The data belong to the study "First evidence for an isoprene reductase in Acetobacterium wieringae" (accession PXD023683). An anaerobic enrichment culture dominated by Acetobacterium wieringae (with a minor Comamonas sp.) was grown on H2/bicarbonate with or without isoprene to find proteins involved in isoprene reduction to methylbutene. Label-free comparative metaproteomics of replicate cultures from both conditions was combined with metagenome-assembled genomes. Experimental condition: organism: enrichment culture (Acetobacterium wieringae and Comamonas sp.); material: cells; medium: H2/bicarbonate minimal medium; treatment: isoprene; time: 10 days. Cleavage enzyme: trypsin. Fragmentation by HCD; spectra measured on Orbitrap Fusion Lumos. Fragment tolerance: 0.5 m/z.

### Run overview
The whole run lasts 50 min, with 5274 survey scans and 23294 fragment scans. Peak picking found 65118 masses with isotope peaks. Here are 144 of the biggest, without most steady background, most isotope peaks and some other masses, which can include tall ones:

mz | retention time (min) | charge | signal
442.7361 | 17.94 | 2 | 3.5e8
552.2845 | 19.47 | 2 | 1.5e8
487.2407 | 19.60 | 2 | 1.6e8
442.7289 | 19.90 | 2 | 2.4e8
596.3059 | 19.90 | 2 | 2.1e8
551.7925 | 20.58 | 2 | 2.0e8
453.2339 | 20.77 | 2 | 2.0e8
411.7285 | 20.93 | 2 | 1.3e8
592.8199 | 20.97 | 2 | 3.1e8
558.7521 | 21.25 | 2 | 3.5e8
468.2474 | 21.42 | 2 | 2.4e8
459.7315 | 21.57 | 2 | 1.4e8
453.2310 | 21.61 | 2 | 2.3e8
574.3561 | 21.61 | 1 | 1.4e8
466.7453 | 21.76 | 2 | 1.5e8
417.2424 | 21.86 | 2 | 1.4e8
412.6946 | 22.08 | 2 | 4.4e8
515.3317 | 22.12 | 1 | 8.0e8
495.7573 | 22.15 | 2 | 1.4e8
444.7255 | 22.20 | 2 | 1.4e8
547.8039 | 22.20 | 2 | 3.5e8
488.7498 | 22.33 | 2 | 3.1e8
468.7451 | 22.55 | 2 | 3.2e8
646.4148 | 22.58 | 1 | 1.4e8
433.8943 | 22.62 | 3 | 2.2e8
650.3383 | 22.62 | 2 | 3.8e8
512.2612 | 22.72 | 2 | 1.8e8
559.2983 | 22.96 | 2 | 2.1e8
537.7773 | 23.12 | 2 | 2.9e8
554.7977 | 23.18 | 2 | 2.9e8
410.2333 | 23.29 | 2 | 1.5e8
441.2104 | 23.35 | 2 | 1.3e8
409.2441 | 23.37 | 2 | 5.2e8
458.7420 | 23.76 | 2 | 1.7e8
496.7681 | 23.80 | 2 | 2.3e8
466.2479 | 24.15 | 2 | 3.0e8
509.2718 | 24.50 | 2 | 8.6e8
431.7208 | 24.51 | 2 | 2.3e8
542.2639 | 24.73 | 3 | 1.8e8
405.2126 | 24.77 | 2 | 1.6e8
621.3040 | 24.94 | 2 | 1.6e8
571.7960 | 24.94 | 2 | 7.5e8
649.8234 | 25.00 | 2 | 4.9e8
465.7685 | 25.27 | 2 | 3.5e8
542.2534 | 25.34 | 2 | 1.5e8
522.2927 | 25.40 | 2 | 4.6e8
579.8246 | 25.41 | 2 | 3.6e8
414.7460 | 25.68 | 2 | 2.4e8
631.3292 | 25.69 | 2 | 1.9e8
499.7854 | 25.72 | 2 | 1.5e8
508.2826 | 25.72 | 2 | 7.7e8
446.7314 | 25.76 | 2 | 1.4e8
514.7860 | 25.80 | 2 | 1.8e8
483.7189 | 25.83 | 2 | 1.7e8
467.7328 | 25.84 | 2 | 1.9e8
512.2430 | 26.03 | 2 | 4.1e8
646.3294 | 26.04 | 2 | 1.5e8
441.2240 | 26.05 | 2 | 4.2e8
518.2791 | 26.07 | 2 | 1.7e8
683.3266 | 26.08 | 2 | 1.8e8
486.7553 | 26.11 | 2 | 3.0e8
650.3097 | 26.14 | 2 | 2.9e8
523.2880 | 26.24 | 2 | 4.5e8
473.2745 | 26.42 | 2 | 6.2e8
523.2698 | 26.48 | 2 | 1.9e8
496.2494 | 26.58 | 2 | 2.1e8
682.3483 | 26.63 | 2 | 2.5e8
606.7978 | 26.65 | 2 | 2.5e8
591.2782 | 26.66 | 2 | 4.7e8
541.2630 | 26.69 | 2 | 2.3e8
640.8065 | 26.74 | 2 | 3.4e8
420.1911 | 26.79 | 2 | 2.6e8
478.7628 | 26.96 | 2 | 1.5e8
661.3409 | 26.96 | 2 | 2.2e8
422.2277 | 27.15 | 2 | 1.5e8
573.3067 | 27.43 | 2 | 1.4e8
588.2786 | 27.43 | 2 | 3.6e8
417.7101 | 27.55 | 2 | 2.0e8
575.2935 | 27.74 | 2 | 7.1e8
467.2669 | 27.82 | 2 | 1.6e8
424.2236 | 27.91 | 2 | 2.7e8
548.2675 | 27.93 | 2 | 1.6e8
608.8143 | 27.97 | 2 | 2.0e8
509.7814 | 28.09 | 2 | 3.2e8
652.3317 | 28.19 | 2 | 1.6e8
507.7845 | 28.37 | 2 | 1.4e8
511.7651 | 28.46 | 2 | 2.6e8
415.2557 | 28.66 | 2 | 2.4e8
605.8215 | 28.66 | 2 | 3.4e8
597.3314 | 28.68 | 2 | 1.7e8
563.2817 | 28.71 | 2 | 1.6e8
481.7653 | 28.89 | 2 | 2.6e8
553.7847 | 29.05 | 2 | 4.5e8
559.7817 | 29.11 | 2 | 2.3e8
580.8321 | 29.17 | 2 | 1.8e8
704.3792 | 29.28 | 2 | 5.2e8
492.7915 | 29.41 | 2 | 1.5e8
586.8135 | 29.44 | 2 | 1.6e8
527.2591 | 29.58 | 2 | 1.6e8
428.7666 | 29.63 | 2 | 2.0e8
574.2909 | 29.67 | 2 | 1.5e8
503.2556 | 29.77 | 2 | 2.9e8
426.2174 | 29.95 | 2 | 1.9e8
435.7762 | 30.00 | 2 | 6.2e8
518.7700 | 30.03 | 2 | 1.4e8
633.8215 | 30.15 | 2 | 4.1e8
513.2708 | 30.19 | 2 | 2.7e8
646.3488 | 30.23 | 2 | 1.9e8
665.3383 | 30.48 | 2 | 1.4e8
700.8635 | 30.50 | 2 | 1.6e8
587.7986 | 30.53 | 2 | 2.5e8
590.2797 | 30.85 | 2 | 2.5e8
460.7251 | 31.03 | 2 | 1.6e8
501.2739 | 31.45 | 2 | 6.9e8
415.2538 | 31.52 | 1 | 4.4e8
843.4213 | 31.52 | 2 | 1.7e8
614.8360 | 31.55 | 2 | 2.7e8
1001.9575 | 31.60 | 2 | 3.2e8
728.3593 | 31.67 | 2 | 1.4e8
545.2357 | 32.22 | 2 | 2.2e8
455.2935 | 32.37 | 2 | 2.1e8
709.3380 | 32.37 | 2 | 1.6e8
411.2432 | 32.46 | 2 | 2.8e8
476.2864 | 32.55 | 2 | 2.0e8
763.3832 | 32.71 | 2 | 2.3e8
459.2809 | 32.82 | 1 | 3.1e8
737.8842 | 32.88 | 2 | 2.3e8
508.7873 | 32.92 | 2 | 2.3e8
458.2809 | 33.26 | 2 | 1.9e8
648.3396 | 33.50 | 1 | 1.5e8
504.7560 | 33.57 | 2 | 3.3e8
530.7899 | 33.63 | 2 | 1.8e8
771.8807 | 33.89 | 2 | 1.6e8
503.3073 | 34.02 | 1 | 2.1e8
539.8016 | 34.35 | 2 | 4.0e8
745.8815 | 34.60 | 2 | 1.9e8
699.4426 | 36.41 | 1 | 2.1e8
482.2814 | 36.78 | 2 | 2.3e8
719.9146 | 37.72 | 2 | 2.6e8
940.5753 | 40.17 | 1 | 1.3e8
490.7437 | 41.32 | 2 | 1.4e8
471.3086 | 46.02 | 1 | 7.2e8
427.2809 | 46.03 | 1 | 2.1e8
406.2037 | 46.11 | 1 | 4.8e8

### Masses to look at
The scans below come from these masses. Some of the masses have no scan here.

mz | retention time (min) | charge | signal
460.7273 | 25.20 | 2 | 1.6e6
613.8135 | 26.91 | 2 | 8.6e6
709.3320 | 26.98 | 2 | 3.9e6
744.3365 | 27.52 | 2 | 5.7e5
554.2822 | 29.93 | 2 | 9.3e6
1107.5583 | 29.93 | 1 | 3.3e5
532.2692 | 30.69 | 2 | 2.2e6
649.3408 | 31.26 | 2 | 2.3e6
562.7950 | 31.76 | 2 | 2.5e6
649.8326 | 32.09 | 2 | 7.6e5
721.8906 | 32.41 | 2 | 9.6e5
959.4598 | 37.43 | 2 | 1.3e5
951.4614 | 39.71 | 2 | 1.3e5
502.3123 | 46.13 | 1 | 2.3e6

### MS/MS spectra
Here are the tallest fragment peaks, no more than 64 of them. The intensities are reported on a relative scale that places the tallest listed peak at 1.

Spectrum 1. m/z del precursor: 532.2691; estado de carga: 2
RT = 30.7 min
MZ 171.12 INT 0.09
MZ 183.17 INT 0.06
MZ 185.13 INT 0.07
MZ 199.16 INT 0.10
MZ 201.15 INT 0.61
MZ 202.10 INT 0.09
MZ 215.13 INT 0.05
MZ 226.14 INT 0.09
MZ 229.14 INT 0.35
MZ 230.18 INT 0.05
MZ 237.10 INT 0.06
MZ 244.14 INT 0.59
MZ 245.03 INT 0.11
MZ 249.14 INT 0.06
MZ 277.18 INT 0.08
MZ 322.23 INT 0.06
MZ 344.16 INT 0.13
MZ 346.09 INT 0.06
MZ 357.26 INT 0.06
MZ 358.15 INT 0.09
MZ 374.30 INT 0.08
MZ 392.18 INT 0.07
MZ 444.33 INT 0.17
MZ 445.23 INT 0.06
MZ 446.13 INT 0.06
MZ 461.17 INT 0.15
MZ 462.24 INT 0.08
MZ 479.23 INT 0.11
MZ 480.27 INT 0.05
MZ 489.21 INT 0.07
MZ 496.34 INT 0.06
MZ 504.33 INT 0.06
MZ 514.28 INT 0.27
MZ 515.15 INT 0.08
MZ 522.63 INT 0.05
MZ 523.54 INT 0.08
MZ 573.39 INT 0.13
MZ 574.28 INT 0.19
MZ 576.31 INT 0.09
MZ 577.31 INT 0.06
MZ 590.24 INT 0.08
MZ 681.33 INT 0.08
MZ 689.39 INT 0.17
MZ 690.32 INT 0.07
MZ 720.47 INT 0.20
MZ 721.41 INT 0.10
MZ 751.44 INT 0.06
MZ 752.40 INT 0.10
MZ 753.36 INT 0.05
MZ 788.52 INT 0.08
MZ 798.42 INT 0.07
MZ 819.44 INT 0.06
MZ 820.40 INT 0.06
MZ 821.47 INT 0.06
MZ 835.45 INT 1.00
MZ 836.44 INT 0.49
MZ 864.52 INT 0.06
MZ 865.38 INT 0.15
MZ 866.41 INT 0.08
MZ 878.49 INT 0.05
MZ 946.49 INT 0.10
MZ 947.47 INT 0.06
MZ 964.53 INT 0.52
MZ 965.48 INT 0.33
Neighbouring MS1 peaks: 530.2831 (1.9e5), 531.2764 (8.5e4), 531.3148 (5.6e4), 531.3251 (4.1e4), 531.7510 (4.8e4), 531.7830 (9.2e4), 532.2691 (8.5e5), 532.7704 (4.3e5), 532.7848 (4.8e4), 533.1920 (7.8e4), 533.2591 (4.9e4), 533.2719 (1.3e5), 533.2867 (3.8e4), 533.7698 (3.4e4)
Peak identities: 244.14: y2 | 357.26: y3 | 444.33: y4 | 573.39: y5 | 720.47: y6 | 835.45: y7 | 964.53: y8 | 229.14: b2 | 344.16: b3 | 820.40: b7 | 226.14: y2-H2O | 946.49: y8-H2O | 689.39: b6-H2O | 201.15: a2 | 523.54: parent-H2O(2+) | 445.23: y4+i | 690.32: b6-H2O+i | 721.41: y6+i | 836.44: y7+i | 965.48: y8+i
Possible sequences:
1. VEDFESLPK (confidence 99%)

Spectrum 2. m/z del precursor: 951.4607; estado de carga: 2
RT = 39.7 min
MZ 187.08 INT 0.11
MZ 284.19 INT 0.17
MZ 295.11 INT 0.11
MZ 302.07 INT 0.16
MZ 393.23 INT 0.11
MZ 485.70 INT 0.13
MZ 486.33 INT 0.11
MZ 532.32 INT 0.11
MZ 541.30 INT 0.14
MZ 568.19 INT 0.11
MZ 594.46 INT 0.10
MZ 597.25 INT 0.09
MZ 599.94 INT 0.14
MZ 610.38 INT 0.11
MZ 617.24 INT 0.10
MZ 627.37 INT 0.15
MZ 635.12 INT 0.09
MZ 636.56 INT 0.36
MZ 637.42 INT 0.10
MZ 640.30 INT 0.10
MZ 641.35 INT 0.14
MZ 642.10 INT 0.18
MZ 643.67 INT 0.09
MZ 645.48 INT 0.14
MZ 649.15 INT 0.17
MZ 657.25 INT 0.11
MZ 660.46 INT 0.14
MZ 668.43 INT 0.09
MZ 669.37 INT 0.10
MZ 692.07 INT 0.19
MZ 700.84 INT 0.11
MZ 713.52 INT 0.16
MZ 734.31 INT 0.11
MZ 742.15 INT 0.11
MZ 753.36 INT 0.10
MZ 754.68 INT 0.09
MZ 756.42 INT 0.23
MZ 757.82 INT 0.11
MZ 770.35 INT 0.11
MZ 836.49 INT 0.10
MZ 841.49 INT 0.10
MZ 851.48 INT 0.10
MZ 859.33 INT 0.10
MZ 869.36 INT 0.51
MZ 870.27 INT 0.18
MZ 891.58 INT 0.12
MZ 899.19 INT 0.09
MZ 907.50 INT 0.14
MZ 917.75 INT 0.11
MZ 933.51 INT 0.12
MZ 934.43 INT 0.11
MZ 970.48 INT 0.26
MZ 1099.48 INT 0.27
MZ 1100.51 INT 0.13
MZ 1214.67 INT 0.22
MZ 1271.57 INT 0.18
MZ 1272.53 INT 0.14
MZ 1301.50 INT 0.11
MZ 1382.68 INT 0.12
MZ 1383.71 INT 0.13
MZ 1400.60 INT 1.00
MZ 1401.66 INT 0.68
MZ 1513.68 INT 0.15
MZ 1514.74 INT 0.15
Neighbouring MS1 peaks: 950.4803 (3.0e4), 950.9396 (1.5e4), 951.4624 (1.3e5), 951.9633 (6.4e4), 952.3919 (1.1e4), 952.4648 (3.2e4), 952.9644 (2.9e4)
Peak identities: 641.35: b7 | 756.42: b8 | 869.36: b9 | 970.48: b10 | 1099.48: b11 | 1214.67: b12 | 1271.57: b13 | 1400.60: b14 | 1513.68: b15 | 851.48: b9-H2O | 1382.68: b14-H2O | 870.27: b9+i | 1100.51: b11+i | 1272.53: b13+i | 1401.66: b14+i | 1514.74: b15+i
Possible sequences:
1. VPAANGMDITEDGEIIGLS (confidence 98%)

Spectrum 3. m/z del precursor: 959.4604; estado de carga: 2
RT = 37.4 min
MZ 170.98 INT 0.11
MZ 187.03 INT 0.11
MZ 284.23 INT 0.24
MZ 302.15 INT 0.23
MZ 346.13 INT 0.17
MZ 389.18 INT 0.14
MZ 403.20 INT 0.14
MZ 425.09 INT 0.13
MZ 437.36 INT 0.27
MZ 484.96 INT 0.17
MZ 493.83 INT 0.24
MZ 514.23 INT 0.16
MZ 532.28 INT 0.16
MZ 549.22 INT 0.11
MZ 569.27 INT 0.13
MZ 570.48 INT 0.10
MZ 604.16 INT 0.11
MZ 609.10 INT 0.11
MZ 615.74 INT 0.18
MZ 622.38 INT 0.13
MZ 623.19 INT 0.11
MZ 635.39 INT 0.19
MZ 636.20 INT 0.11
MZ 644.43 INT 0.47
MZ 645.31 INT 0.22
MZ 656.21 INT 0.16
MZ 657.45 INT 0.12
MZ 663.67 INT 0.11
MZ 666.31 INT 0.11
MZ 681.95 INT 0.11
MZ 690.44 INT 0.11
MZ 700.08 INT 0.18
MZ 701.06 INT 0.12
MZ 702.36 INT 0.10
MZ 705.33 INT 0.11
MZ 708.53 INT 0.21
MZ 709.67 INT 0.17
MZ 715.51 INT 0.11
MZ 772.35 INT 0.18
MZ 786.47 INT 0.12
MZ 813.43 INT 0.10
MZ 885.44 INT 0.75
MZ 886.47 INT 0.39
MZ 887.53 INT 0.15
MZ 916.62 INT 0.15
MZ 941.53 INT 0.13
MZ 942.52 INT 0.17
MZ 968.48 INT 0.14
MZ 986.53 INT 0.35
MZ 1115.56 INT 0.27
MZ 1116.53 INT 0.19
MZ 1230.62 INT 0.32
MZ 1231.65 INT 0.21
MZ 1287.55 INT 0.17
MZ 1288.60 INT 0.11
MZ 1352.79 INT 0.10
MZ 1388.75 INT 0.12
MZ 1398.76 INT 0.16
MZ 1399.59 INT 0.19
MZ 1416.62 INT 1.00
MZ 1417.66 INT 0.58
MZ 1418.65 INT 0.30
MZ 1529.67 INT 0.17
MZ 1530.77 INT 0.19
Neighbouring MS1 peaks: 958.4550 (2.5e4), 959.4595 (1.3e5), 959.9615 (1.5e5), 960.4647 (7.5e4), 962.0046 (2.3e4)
Relative to scan 2, the neutral mass is about 16.00 Da heavier. Moved by the same mass: that scan's b8 to 772.35, b9 to 885.44, b10 to 986.53, b11 to 1115.56, b12 to 1230.62.
Peak identities: 389.18: y4 | 772.35: b8 | 885.44: b9 | 986.53: b10 | 1115.56: b11 | 1230.62: b12 | 1287.55: b13 | 1416.62: b14 | 1529.67: b15 | 968.48: b10-H2O | 1399.59: b14-NH3 | 886.47: b9+i | 1116.53: b11+i | 1231.65: b12+i | 1288.60: b13+i | 1417.66: b14+i | 1530.77: b15+i
Possible sequences:
1. VPAANGM[+15.9949]DITEDGEIIGLS (confidence 98%)

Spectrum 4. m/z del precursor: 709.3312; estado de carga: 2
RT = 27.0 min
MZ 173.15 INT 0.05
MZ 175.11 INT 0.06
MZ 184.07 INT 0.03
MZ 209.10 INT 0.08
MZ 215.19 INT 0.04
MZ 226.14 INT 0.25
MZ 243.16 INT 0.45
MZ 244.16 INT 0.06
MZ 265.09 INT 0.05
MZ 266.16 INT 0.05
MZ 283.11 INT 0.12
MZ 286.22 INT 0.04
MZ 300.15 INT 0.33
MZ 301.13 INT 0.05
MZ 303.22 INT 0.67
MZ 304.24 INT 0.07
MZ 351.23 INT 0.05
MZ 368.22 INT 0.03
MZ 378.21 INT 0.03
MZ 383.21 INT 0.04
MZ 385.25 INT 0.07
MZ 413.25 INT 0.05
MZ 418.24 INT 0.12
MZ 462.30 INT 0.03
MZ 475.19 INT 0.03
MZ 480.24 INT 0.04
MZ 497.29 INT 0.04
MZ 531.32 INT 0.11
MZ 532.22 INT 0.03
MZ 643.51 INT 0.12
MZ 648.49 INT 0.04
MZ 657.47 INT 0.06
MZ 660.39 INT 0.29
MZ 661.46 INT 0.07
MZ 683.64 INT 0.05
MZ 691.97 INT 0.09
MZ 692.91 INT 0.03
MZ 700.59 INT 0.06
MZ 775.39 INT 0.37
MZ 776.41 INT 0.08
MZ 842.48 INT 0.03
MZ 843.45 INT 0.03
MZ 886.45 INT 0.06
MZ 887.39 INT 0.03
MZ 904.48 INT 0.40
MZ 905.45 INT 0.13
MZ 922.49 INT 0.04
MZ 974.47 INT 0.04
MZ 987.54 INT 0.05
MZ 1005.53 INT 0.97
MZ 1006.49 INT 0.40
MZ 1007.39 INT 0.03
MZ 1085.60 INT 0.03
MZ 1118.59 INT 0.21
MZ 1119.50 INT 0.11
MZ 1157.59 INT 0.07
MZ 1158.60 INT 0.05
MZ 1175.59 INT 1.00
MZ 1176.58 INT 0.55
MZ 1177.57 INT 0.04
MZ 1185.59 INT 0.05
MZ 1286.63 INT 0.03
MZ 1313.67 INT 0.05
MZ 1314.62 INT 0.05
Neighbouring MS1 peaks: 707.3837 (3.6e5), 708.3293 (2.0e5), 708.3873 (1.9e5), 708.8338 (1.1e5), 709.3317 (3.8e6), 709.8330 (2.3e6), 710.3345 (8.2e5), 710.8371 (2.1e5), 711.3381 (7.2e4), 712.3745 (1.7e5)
Peak identities: 175.11: y1 | 303.22: y2 | 418.24: y3 | 531.32: y4 | 660.39: y5 | 775.39: y6 | 904.48: y7 | 1005.53: y8 | 1118.59: y9 | 1175.59: y10 | 243.16: b2 | 300.15: b3 | 413.25: b4 | 286.22: y2-NH3 | 886.45: y7-H2O | 987.54: y8-H2O | 1157.59: y10-H2O | 1286.63: y11-NH3 | 226.14: b2-NH3 | 283.11: b3-NH3 | 497.29: b5-NH3 | 215.19: a2 | 385.25: a4 | 643.51: y11-H2O(2+) or b6 | 532.22: y4+i | 661.46: y5+i | 776.41: y6+i | 905.45: y7+i | 1006.49: y8+i | 1119.50: y9+i | 1176.58: y10+i
Possible sequences:
1. NQGLTEDEIDQR (confidence 99%)

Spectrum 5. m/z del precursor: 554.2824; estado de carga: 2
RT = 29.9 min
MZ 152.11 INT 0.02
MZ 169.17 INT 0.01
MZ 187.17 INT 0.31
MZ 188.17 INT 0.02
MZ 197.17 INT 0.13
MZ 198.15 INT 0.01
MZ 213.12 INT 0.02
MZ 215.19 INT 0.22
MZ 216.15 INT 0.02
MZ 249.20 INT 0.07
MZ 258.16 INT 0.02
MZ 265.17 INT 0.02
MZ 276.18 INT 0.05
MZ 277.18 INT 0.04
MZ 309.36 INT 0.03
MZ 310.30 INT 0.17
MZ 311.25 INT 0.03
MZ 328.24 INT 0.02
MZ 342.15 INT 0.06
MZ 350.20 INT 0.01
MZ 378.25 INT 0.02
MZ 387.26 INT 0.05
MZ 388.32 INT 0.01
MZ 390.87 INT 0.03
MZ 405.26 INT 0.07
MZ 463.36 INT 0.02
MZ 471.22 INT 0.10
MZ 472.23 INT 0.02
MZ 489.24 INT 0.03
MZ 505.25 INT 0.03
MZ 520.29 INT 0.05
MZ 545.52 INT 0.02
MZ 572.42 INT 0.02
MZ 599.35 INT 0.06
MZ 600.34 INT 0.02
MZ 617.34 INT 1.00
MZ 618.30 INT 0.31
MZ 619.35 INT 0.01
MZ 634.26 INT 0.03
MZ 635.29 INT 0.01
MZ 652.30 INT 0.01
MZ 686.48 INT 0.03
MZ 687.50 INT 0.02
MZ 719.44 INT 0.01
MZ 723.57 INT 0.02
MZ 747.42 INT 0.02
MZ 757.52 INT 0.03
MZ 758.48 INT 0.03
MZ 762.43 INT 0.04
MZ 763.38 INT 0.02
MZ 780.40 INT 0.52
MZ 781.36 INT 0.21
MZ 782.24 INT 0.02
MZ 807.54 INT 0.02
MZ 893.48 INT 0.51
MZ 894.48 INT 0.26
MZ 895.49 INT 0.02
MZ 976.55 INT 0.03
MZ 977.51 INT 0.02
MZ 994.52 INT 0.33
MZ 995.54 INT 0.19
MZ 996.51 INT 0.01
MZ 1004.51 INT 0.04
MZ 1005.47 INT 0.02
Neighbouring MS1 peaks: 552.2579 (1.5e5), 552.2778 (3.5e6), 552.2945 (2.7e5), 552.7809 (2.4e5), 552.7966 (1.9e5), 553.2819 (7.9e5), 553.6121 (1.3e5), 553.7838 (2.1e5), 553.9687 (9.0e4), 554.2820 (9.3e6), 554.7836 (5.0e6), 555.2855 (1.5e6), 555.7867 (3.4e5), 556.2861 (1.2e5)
Peak identities: 276.18: y2 | 405.26: y3 | 520.29: y4 | 617.34: y5 | 309.36: y5(2+) | 780.40: y6 | 390.87: y6(2+) | 893.48: y7 | 994.52: y8 | 215.19: b2 | 258.16: y2-H2O | 387.26: y3-H2O | 599.35: y5-H2O | 762.43: y6-H2O | 976.55: y8-H2O | 197.17: b2-H2O | 310.30: b3-H2O | 187.17: a2 | 463.36: a4 | 545.52: parent-H2O(2+) | 388.32: y3-H2O+i | 618.30: y5+i | 781.36: y6+i | 894.48: y7+i | 995.54: y8+i
Possible sequences:
1. ITLYPDEEK (confidence 99%)

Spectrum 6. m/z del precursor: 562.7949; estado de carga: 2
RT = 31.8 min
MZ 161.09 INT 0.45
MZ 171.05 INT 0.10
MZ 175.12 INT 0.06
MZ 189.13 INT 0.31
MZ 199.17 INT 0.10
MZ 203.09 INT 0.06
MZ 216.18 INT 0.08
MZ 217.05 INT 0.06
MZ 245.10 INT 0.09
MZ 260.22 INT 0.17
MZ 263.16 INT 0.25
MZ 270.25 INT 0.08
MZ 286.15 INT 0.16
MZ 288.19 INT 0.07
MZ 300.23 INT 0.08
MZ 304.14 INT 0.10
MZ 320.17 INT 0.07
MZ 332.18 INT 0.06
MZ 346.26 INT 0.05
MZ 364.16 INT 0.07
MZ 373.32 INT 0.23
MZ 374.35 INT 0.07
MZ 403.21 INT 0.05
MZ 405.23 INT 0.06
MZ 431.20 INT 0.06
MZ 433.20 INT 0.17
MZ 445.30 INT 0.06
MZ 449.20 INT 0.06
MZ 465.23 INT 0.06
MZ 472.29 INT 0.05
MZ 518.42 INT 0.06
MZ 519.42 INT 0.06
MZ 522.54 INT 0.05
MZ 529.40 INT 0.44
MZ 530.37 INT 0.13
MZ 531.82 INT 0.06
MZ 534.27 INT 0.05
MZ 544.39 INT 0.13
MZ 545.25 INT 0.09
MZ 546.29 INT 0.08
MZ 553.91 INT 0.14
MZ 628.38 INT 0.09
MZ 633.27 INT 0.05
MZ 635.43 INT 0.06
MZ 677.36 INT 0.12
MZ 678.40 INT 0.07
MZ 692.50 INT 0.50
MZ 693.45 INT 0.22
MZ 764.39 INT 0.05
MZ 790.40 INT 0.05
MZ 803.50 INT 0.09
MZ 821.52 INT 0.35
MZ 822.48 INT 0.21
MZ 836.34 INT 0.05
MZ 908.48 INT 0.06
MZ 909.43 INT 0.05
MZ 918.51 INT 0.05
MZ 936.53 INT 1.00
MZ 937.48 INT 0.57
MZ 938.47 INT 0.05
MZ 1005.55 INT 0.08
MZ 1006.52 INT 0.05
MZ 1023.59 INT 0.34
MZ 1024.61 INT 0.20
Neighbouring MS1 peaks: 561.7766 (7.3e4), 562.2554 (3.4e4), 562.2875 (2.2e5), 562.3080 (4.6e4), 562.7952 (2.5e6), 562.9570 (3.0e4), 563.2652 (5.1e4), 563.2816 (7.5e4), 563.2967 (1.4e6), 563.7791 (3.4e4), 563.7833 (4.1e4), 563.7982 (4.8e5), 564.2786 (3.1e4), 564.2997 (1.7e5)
Peak identities: 260.22: y2 | 373.32: y3 | 472.29: y4 | 529.40: y5 | 692.50: y6 | 821.52: y7 | 936.53: y8 | 1023.59: y9 | 189.13: b2 | 304.14: b3 | 433.20: b4 | 803.50: y7-H2O | 918.51: y8-H2O | 1005.55: y9-H2O | 171.05: b2-H2O | 286.15: b3-H2O | 161.09: a2 | 405.23: a4 | 553.91: parent-H2O(2+) | 374.35: y3+i | 530.37: y5+i | 693.45: y6+i | 822.48: y7+i | 937.48: y8+i | 1024.61: y9+i
Possible sequences:
1. TSDEYGVLIK (confidence 99%)

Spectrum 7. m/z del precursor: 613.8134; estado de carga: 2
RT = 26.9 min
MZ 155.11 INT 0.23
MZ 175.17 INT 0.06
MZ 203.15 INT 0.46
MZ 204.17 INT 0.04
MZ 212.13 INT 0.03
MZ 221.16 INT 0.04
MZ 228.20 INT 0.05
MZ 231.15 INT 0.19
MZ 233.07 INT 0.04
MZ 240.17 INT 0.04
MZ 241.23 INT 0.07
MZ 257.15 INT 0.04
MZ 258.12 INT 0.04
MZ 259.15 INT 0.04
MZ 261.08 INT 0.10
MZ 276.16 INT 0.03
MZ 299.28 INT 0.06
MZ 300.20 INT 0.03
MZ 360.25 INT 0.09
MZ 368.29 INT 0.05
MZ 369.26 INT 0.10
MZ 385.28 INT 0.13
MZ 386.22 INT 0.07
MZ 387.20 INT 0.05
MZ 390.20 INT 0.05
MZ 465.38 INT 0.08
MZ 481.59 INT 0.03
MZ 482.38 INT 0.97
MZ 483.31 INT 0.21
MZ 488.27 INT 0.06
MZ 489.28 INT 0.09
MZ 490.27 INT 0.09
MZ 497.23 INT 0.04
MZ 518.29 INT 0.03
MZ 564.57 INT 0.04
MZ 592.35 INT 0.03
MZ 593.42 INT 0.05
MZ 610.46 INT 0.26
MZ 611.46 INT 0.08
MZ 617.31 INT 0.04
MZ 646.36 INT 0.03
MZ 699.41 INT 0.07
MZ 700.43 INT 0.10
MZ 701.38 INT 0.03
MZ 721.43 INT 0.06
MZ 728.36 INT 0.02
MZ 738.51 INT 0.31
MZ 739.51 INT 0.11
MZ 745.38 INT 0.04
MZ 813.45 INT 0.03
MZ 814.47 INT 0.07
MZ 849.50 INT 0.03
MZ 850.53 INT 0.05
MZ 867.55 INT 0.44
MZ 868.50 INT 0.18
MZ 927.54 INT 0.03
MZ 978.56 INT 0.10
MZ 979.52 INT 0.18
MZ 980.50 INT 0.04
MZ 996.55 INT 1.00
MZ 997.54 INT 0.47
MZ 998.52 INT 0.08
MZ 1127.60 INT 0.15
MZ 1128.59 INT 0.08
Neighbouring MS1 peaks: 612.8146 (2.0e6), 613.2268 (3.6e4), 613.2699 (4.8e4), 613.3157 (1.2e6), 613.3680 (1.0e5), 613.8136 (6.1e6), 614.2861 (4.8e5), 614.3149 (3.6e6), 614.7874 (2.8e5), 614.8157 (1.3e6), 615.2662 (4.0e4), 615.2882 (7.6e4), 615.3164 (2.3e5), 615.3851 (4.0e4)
Peak identities: 175.17: y1 | 385.28: y3 | 482.38: y4 | 610.46: y5 | 738.51: y6 | 867.55: y7 | 996.55: y8 | 1127.60: y9 | 231.15: b2 | 360.25: b3 | 489.28: b4 | 617.31: b5 | 745.38: b6 | 368.29: y3-NH3 | 465.38: y4-NH3 | 593.42: y5-NH3 | 721.43: y6-NH3 | 849.50: y7-H2O | 850.53: y7-NH3 | 978.56: y8-H2O | 979.52: y8-NH3 | 728.36: b6-NH3 | 203.15: a2 | 814.47: a7 | 483.31: y4+i | 611.46: y5+i | 739.51: y6+i | 868.50: y7+i | 980.50: y8-NH3+i | 997.54: y8+i | 1128.59: y9+i
Possible sequences:
1. VMEEQQPPLR (confidence 99%)

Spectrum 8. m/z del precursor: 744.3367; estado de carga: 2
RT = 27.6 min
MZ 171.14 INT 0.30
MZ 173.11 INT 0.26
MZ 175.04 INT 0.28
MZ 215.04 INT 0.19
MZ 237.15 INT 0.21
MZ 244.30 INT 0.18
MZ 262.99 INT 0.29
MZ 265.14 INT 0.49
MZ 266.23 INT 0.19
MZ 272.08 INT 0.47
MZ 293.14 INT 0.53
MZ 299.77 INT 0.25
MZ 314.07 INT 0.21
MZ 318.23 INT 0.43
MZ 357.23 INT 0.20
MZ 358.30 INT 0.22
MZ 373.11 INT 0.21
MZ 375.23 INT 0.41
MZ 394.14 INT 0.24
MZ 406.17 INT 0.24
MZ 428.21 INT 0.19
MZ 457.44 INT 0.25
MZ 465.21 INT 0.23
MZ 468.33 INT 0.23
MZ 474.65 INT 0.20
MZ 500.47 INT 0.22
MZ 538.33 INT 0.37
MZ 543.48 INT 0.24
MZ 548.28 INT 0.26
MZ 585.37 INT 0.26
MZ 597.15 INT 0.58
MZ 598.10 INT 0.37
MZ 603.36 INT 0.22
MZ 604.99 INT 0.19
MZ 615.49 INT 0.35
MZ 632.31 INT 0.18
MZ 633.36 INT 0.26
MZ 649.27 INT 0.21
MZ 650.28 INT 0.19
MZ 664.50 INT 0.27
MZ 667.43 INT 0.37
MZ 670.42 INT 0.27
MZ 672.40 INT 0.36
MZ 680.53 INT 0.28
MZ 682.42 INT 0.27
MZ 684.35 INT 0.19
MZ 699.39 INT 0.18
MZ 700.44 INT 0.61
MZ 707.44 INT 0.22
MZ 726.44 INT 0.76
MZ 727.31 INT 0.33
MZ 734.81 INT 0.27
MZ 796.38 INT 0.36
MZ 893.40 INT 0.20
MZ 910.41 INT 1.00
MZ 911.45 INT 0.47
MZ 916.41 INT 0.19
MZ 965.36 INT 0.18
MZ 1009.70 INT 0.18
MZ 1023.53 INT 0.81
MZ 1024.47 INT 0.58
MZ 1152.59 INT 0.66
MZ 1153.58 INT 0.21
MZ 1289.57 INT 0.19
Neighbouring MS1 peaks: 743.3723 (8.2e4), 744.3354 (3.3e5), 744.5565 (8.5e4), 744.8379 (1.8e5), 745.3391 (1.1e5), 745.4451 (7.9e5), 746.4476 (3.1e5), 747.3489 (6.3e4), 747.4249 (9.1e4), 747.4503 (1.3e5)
Peak identities: 375.23: y3 | 538.33: y4 | 667.43: y5 | 796.38: y6 | 910.41: y7 | 1023.53: y8 | 1152.59: y9 | 173.11: b2 | 465.21: b4 | 357.23: y3-H2O | 358.30: y3-NH3 | 893.40: y7-NH3 | 318.23: b3-H2O | 649.27: y5-H2O or y10-H2O(2+) | 911.45: y7+i | 1024.47: y8+i | 1153.58: y9+i
Possible sequences:
1. ATYELNEEYNNK (confidence 99%)

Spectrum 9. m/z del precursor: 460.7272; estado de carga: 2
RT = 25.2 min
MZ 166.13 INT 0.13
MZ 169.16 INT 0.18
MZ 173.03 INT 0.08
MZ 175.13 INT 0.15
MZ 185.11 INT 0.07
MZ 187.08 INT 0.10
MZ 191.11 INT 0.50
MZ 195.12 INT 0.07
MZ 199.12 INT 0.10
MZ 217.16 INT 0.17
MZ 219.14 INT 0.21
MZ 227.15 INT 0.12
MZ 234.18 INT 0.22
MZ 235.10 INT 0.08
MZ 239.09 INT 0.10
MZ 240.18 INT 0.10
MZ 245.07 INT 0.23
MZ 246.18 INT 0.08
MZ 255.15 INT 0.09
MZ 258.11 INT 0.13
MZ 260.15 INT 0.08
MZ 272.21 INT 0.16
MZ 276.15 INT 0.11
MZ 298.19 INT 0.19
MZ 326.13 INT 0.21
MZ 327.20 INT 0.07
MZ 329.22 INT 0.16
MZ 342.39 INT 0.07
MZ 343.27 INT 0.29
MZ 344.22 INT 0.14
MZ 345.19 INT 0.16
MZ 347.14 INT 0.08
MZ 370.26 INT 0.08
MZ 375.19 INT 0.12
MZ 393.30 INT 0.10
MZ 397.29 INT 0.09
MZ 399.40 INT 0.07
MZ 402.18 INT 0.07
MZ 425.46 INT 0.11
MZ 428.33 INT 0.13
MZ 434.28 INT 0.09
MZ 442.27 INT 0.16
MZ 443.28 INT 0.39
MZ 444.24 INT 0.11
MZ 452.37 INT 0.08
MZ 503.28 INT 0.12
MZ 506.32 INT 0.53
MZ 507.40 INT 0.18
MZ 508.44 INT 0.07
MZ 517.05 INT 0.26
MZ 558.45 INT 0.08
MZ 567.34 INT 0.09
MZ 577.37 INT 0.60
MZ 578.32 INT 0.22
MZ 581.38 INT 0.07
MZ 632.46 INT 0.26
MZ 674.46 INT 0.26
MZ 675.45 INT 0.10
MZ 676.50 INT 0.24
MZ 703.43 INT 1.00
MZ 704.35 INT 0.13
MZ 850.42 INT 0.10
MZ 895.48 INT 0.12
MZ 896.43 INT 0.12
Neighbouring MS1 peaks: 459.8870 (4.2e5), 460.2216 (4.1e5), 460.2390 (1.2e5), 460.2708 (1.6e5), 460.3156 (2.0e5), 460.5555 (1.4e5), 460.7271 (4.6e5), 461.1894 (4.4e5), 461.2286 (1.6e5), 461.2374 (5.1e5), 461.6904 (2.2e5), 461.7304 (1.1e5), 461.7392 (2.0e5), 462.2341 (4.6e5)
Peak identities: 175.13: y1 | 272.21: y2 | 343.27: y3 | 506.32: y4 | 577.37: y5 | 676.50: y6 | 245.07: b2 | 344.22: b3 | 227.15: b2-H2O | 326.13: b3-H2O | 397.29: b4-H2O | 217.16: a2 | 507.40: y4+i
Possible sequences:
1. EDVAYAPR (confidence 99%)

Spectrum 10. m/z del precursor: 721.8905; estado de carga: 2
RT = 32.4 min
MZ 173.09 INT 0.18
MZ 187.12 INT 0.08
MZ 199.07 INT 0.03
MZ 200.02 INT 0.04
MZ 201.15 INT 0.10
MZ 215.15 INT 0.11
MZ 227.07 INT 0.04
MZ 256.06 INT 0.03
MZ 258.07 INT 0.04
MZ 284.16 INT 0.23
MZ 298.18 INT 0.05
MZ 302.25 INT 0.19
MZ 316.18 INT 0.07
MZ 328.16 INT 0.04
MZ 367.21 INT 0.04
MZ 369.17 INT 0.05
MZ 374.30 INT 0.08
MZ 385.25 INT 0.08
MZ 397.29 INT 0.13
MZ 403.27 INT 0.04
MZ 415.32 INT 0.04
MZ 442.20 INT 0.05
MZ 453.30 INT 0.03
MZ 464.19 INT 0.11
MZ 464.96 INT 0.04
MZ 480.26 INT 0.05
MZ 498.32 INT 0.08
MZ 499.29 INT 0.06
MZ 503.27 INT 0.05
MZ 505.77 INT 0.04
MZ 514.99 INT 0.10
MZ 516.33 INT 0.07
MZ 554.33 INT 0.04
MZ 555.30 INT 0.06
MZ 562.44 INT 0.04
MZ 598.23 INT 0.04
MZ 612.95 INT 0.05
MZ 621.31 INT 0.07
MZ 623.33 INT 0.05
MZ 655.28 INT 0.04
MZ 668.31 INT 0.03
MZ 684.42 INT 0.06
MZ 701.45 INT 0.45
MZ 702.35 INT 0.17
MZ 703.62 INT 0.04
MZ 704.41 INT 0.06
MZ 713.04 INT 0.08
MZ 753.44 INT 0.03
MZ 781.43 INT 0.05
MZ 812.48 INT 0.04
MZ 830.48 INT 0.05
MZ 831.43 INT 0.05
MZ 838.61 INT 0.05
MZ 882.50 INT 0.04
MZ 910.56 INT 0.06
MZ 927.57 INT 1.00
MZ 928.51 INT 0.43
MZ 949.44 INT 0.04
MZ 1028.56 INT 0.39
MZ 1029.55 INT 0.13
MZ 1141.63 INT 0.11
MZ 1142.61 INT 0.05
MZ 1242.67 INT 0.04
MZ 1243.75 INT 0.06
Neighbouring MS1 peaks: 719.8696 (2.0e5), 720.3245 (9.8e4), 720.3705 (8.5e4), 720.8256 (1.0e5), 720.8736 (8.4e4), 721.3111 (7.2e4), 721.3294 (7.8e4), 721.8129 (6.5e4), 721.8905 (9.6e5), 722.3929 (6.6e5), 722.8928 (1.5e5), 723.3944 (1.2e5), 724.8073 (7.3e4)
Peak identities: 374.30: y3 | 503.27: y4 | 701.45: y6 | 830.48: y7 | 927.57: y8 | 464.19: y8(2+) | 1028.56: y9 | 514.99: y9(2+) | 1141.63: y10 | 1242.67: y11 | 201.15: b2 | 302.25: b3 | 415.32: b4 | 516.33: b5 | 684.42: y6-NH3 | 812.48: y7-H2O | 910.56: y8-NH3 | 284.16: b3-H2O | 397.29: b4-H2O | 498.32: b5-H2O | 173.09: a2 | 713.04: parent-H2O(2+) | 702.35: y6+i | 928.51: y8+i | 1029.55: y9+i | 1142.61: y10+i
Possible sequences:
1. SLTLTPEPTENLK (confidence 99%)

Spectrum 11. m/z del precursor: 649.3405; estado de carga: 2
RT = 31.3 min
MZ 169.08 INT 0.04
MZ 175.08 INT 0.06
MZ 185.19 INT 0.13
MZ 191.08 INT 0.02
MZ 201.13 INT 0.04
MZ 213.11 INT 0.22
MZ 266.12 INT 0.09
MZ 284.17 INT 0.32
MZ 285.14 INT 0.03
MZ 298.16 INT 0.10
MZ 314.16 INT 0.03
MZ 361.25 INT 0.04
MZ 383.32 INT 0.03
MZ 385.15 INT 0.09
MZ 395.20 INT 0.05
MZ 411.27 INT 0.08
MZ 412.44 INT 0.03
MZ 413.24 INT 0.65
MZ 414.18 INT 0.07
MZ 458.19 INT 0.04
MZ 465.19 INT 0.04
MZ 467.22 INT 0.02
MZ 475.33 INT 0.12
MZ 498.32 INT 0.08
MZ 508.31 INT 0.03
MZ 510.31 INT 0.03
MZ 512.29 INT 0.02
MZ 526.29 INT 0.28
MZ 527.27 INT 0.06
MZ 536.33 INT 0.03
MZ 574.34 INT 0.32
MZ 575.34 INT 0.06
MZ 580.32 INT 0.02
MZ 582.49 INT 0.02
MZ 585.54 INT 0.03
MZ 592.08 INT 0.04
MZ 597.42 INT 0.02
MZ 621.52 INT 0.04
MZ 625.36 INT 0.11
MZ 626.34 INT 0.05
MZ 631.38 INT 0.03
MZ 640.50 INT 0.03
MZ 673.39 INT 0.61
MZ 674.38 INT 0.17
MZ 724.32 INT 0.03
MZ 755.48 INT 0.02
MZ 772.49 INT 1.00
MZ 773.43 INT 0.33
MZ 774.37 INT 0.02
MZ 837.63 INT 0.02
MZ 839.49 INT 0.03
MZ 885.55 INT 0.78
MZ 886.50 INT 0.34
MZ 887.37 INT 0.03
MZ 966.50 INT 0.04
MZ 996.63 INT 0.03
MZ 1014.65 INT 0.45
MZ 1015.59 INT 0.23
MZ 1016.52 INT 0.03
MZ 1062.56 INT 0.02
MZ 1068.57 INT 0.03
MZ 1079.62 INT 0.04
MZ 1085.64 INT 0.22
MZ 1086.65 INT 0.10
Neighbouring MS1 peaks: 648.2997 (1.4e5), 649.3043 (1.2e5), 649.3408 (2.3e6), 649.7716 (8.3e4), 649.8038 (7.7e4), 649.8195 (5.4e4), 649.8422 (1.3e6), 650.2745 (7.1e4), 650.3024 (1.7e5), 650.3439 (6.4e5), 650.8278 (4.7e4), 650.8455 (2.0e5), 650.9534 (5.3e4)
Peak identities: 175.08: y1 | 361.25: y3 | 475.33: y4 | 574.34: y5 | 673.39: y6 | 772.49: y7 | 885.55: y8 | 1014.65: y9 | 1085.64: y10 | 213.11: b2 | 284.17: b3 | 413.24: b4 | 526.29: b5 | 625.36: b6 | 724.32: b7 | 458.19: y4-NH3 | 755.48: y7-NH3 | 996.63: y9-H2O | 1068.57: y10-NH3 | 266.12: b3-H2O | 395.20: b4-H2O | 508.31: b5-H2O | 185.19: a2 | 385.15: a4 | 498.32: a5 | 640.50: parent-H2O(2+) | 414.18: b4+i | 527.27: b5+i | 575.34: y5+i | 626.34: b6+i | 674.38: y6+i | 773.43: y7+i | 886.50: y8+i | 1015.59: y9+i | 1086.65: y10+i
Possible sequences:
1. DPAEIVVVNGER (confidence 99%)

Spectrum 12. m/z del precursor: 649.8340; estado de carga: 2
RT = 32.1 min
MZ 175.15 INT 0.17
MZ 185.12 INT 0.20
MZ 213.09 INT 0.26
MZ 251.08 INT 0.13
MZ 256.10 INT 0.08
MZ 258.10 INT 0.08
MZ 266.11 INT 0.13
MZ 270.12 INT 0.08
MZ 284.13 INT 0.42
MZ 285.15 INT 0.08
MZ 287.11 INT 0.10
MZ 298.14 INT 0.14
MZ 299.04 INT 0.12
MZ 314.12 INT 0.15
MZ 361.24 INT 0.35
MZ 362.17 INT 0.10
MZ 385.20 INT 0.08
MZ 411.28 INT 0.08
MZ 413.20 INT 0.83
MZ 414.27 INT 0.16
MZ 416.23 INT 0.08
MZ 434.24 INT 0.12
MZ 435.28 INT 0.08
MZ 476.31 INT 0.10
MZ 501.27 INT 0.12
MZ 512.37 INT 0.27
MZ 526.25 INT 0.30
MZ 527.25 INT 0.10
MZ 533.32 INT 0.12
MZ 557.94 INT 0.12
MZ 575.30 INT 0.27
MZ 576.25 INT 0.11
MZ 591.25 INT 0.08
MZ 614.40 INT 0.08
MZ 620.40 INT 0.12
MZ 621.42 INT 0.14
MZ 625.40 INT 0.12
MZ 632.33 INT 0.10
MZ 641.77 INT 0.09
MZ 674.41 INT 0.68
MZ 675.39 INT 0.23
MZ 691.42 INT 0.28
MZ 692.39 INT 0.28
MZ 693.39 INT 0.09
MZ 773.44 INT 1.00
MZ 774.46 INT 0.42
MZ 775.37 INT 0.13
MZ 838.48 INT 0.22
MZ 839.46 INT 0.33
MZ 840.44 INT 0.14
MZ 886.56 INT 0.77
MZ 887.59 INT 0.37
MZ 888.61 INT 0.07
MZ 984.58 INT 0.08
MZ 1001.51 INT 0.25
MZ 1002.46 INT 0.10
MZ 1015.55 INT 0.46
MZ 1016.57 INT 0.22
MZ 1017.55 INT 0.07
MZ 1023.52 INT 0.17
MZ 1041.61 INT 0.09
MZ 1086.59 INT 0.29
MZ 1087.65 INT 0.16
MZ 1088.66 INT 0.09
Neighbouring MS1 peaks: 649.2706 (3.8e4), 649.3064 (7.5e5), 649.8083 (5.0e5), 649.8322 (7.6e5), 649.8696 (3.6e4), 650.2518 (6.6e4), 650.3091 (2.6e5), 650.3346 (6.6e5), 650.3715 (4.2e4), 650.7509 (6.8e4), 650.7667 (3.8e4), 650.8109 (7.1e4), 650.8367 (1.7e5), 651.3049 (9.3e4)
Relative to scan 11, the neutral mass is about 0.99 Da heavier. Shared peaks include scan 11's b2, b3, b4, b5, b6, y1 and y3.
Peak identities: 175.15: y1 | 361.24: y3 | 476.31: y4 | 575.30: y5 | 674.41: y6 | 773.44: y7 | 886.56: y8 | 1015.55: y9 | 1086.59: y10 | 213.09: b2 | 284.13: b3 | 413.20: b4 | 526.25: b5 | 625.40: b6 | 266.11: b3-H2O | 185.12: a2 | 256.10: a3 | 385.20: a4 | 362.17: y3+i | 414.27: b4+i | 527.25: b5+i | 576.25: y5+i | 675.39: y6+i | 774.46: y7+i | 887.59: y8+i | 1016.57: y9+i | 1087.65: y10+i
Possible sequences:
1. DPAEIVVVN[+0.9840]GER (confidence 95%)

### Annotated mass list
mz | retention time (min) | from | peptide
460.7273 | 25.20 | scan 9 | EDVAYAPR
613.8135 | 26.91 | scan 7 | VMEEQQPPLR
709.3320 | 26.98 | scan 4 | NQGLTEDEIDQR
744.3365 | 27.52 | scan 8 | ATYELNEEYNNK
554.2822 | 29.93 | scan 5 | ITLYPDEEK
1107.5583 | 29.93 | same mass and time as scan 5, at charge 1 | ITLYPDEEK
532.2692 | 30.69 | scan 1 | VEDFESLPK
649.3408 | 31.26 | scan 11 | DPAEIVVVNGER
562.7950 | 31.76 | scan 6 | TSDEYGVLIK
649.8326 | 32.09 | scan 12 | DPAEIVVVN[+0.9840]GER
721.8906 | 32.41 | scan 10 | SLTLTPEPTENLK
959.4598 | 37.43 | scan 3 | VPAANGM[+15.9949]DITEDGEIIGLS
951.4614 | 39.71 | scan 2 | VPAANGMDITEDGEIIGLS
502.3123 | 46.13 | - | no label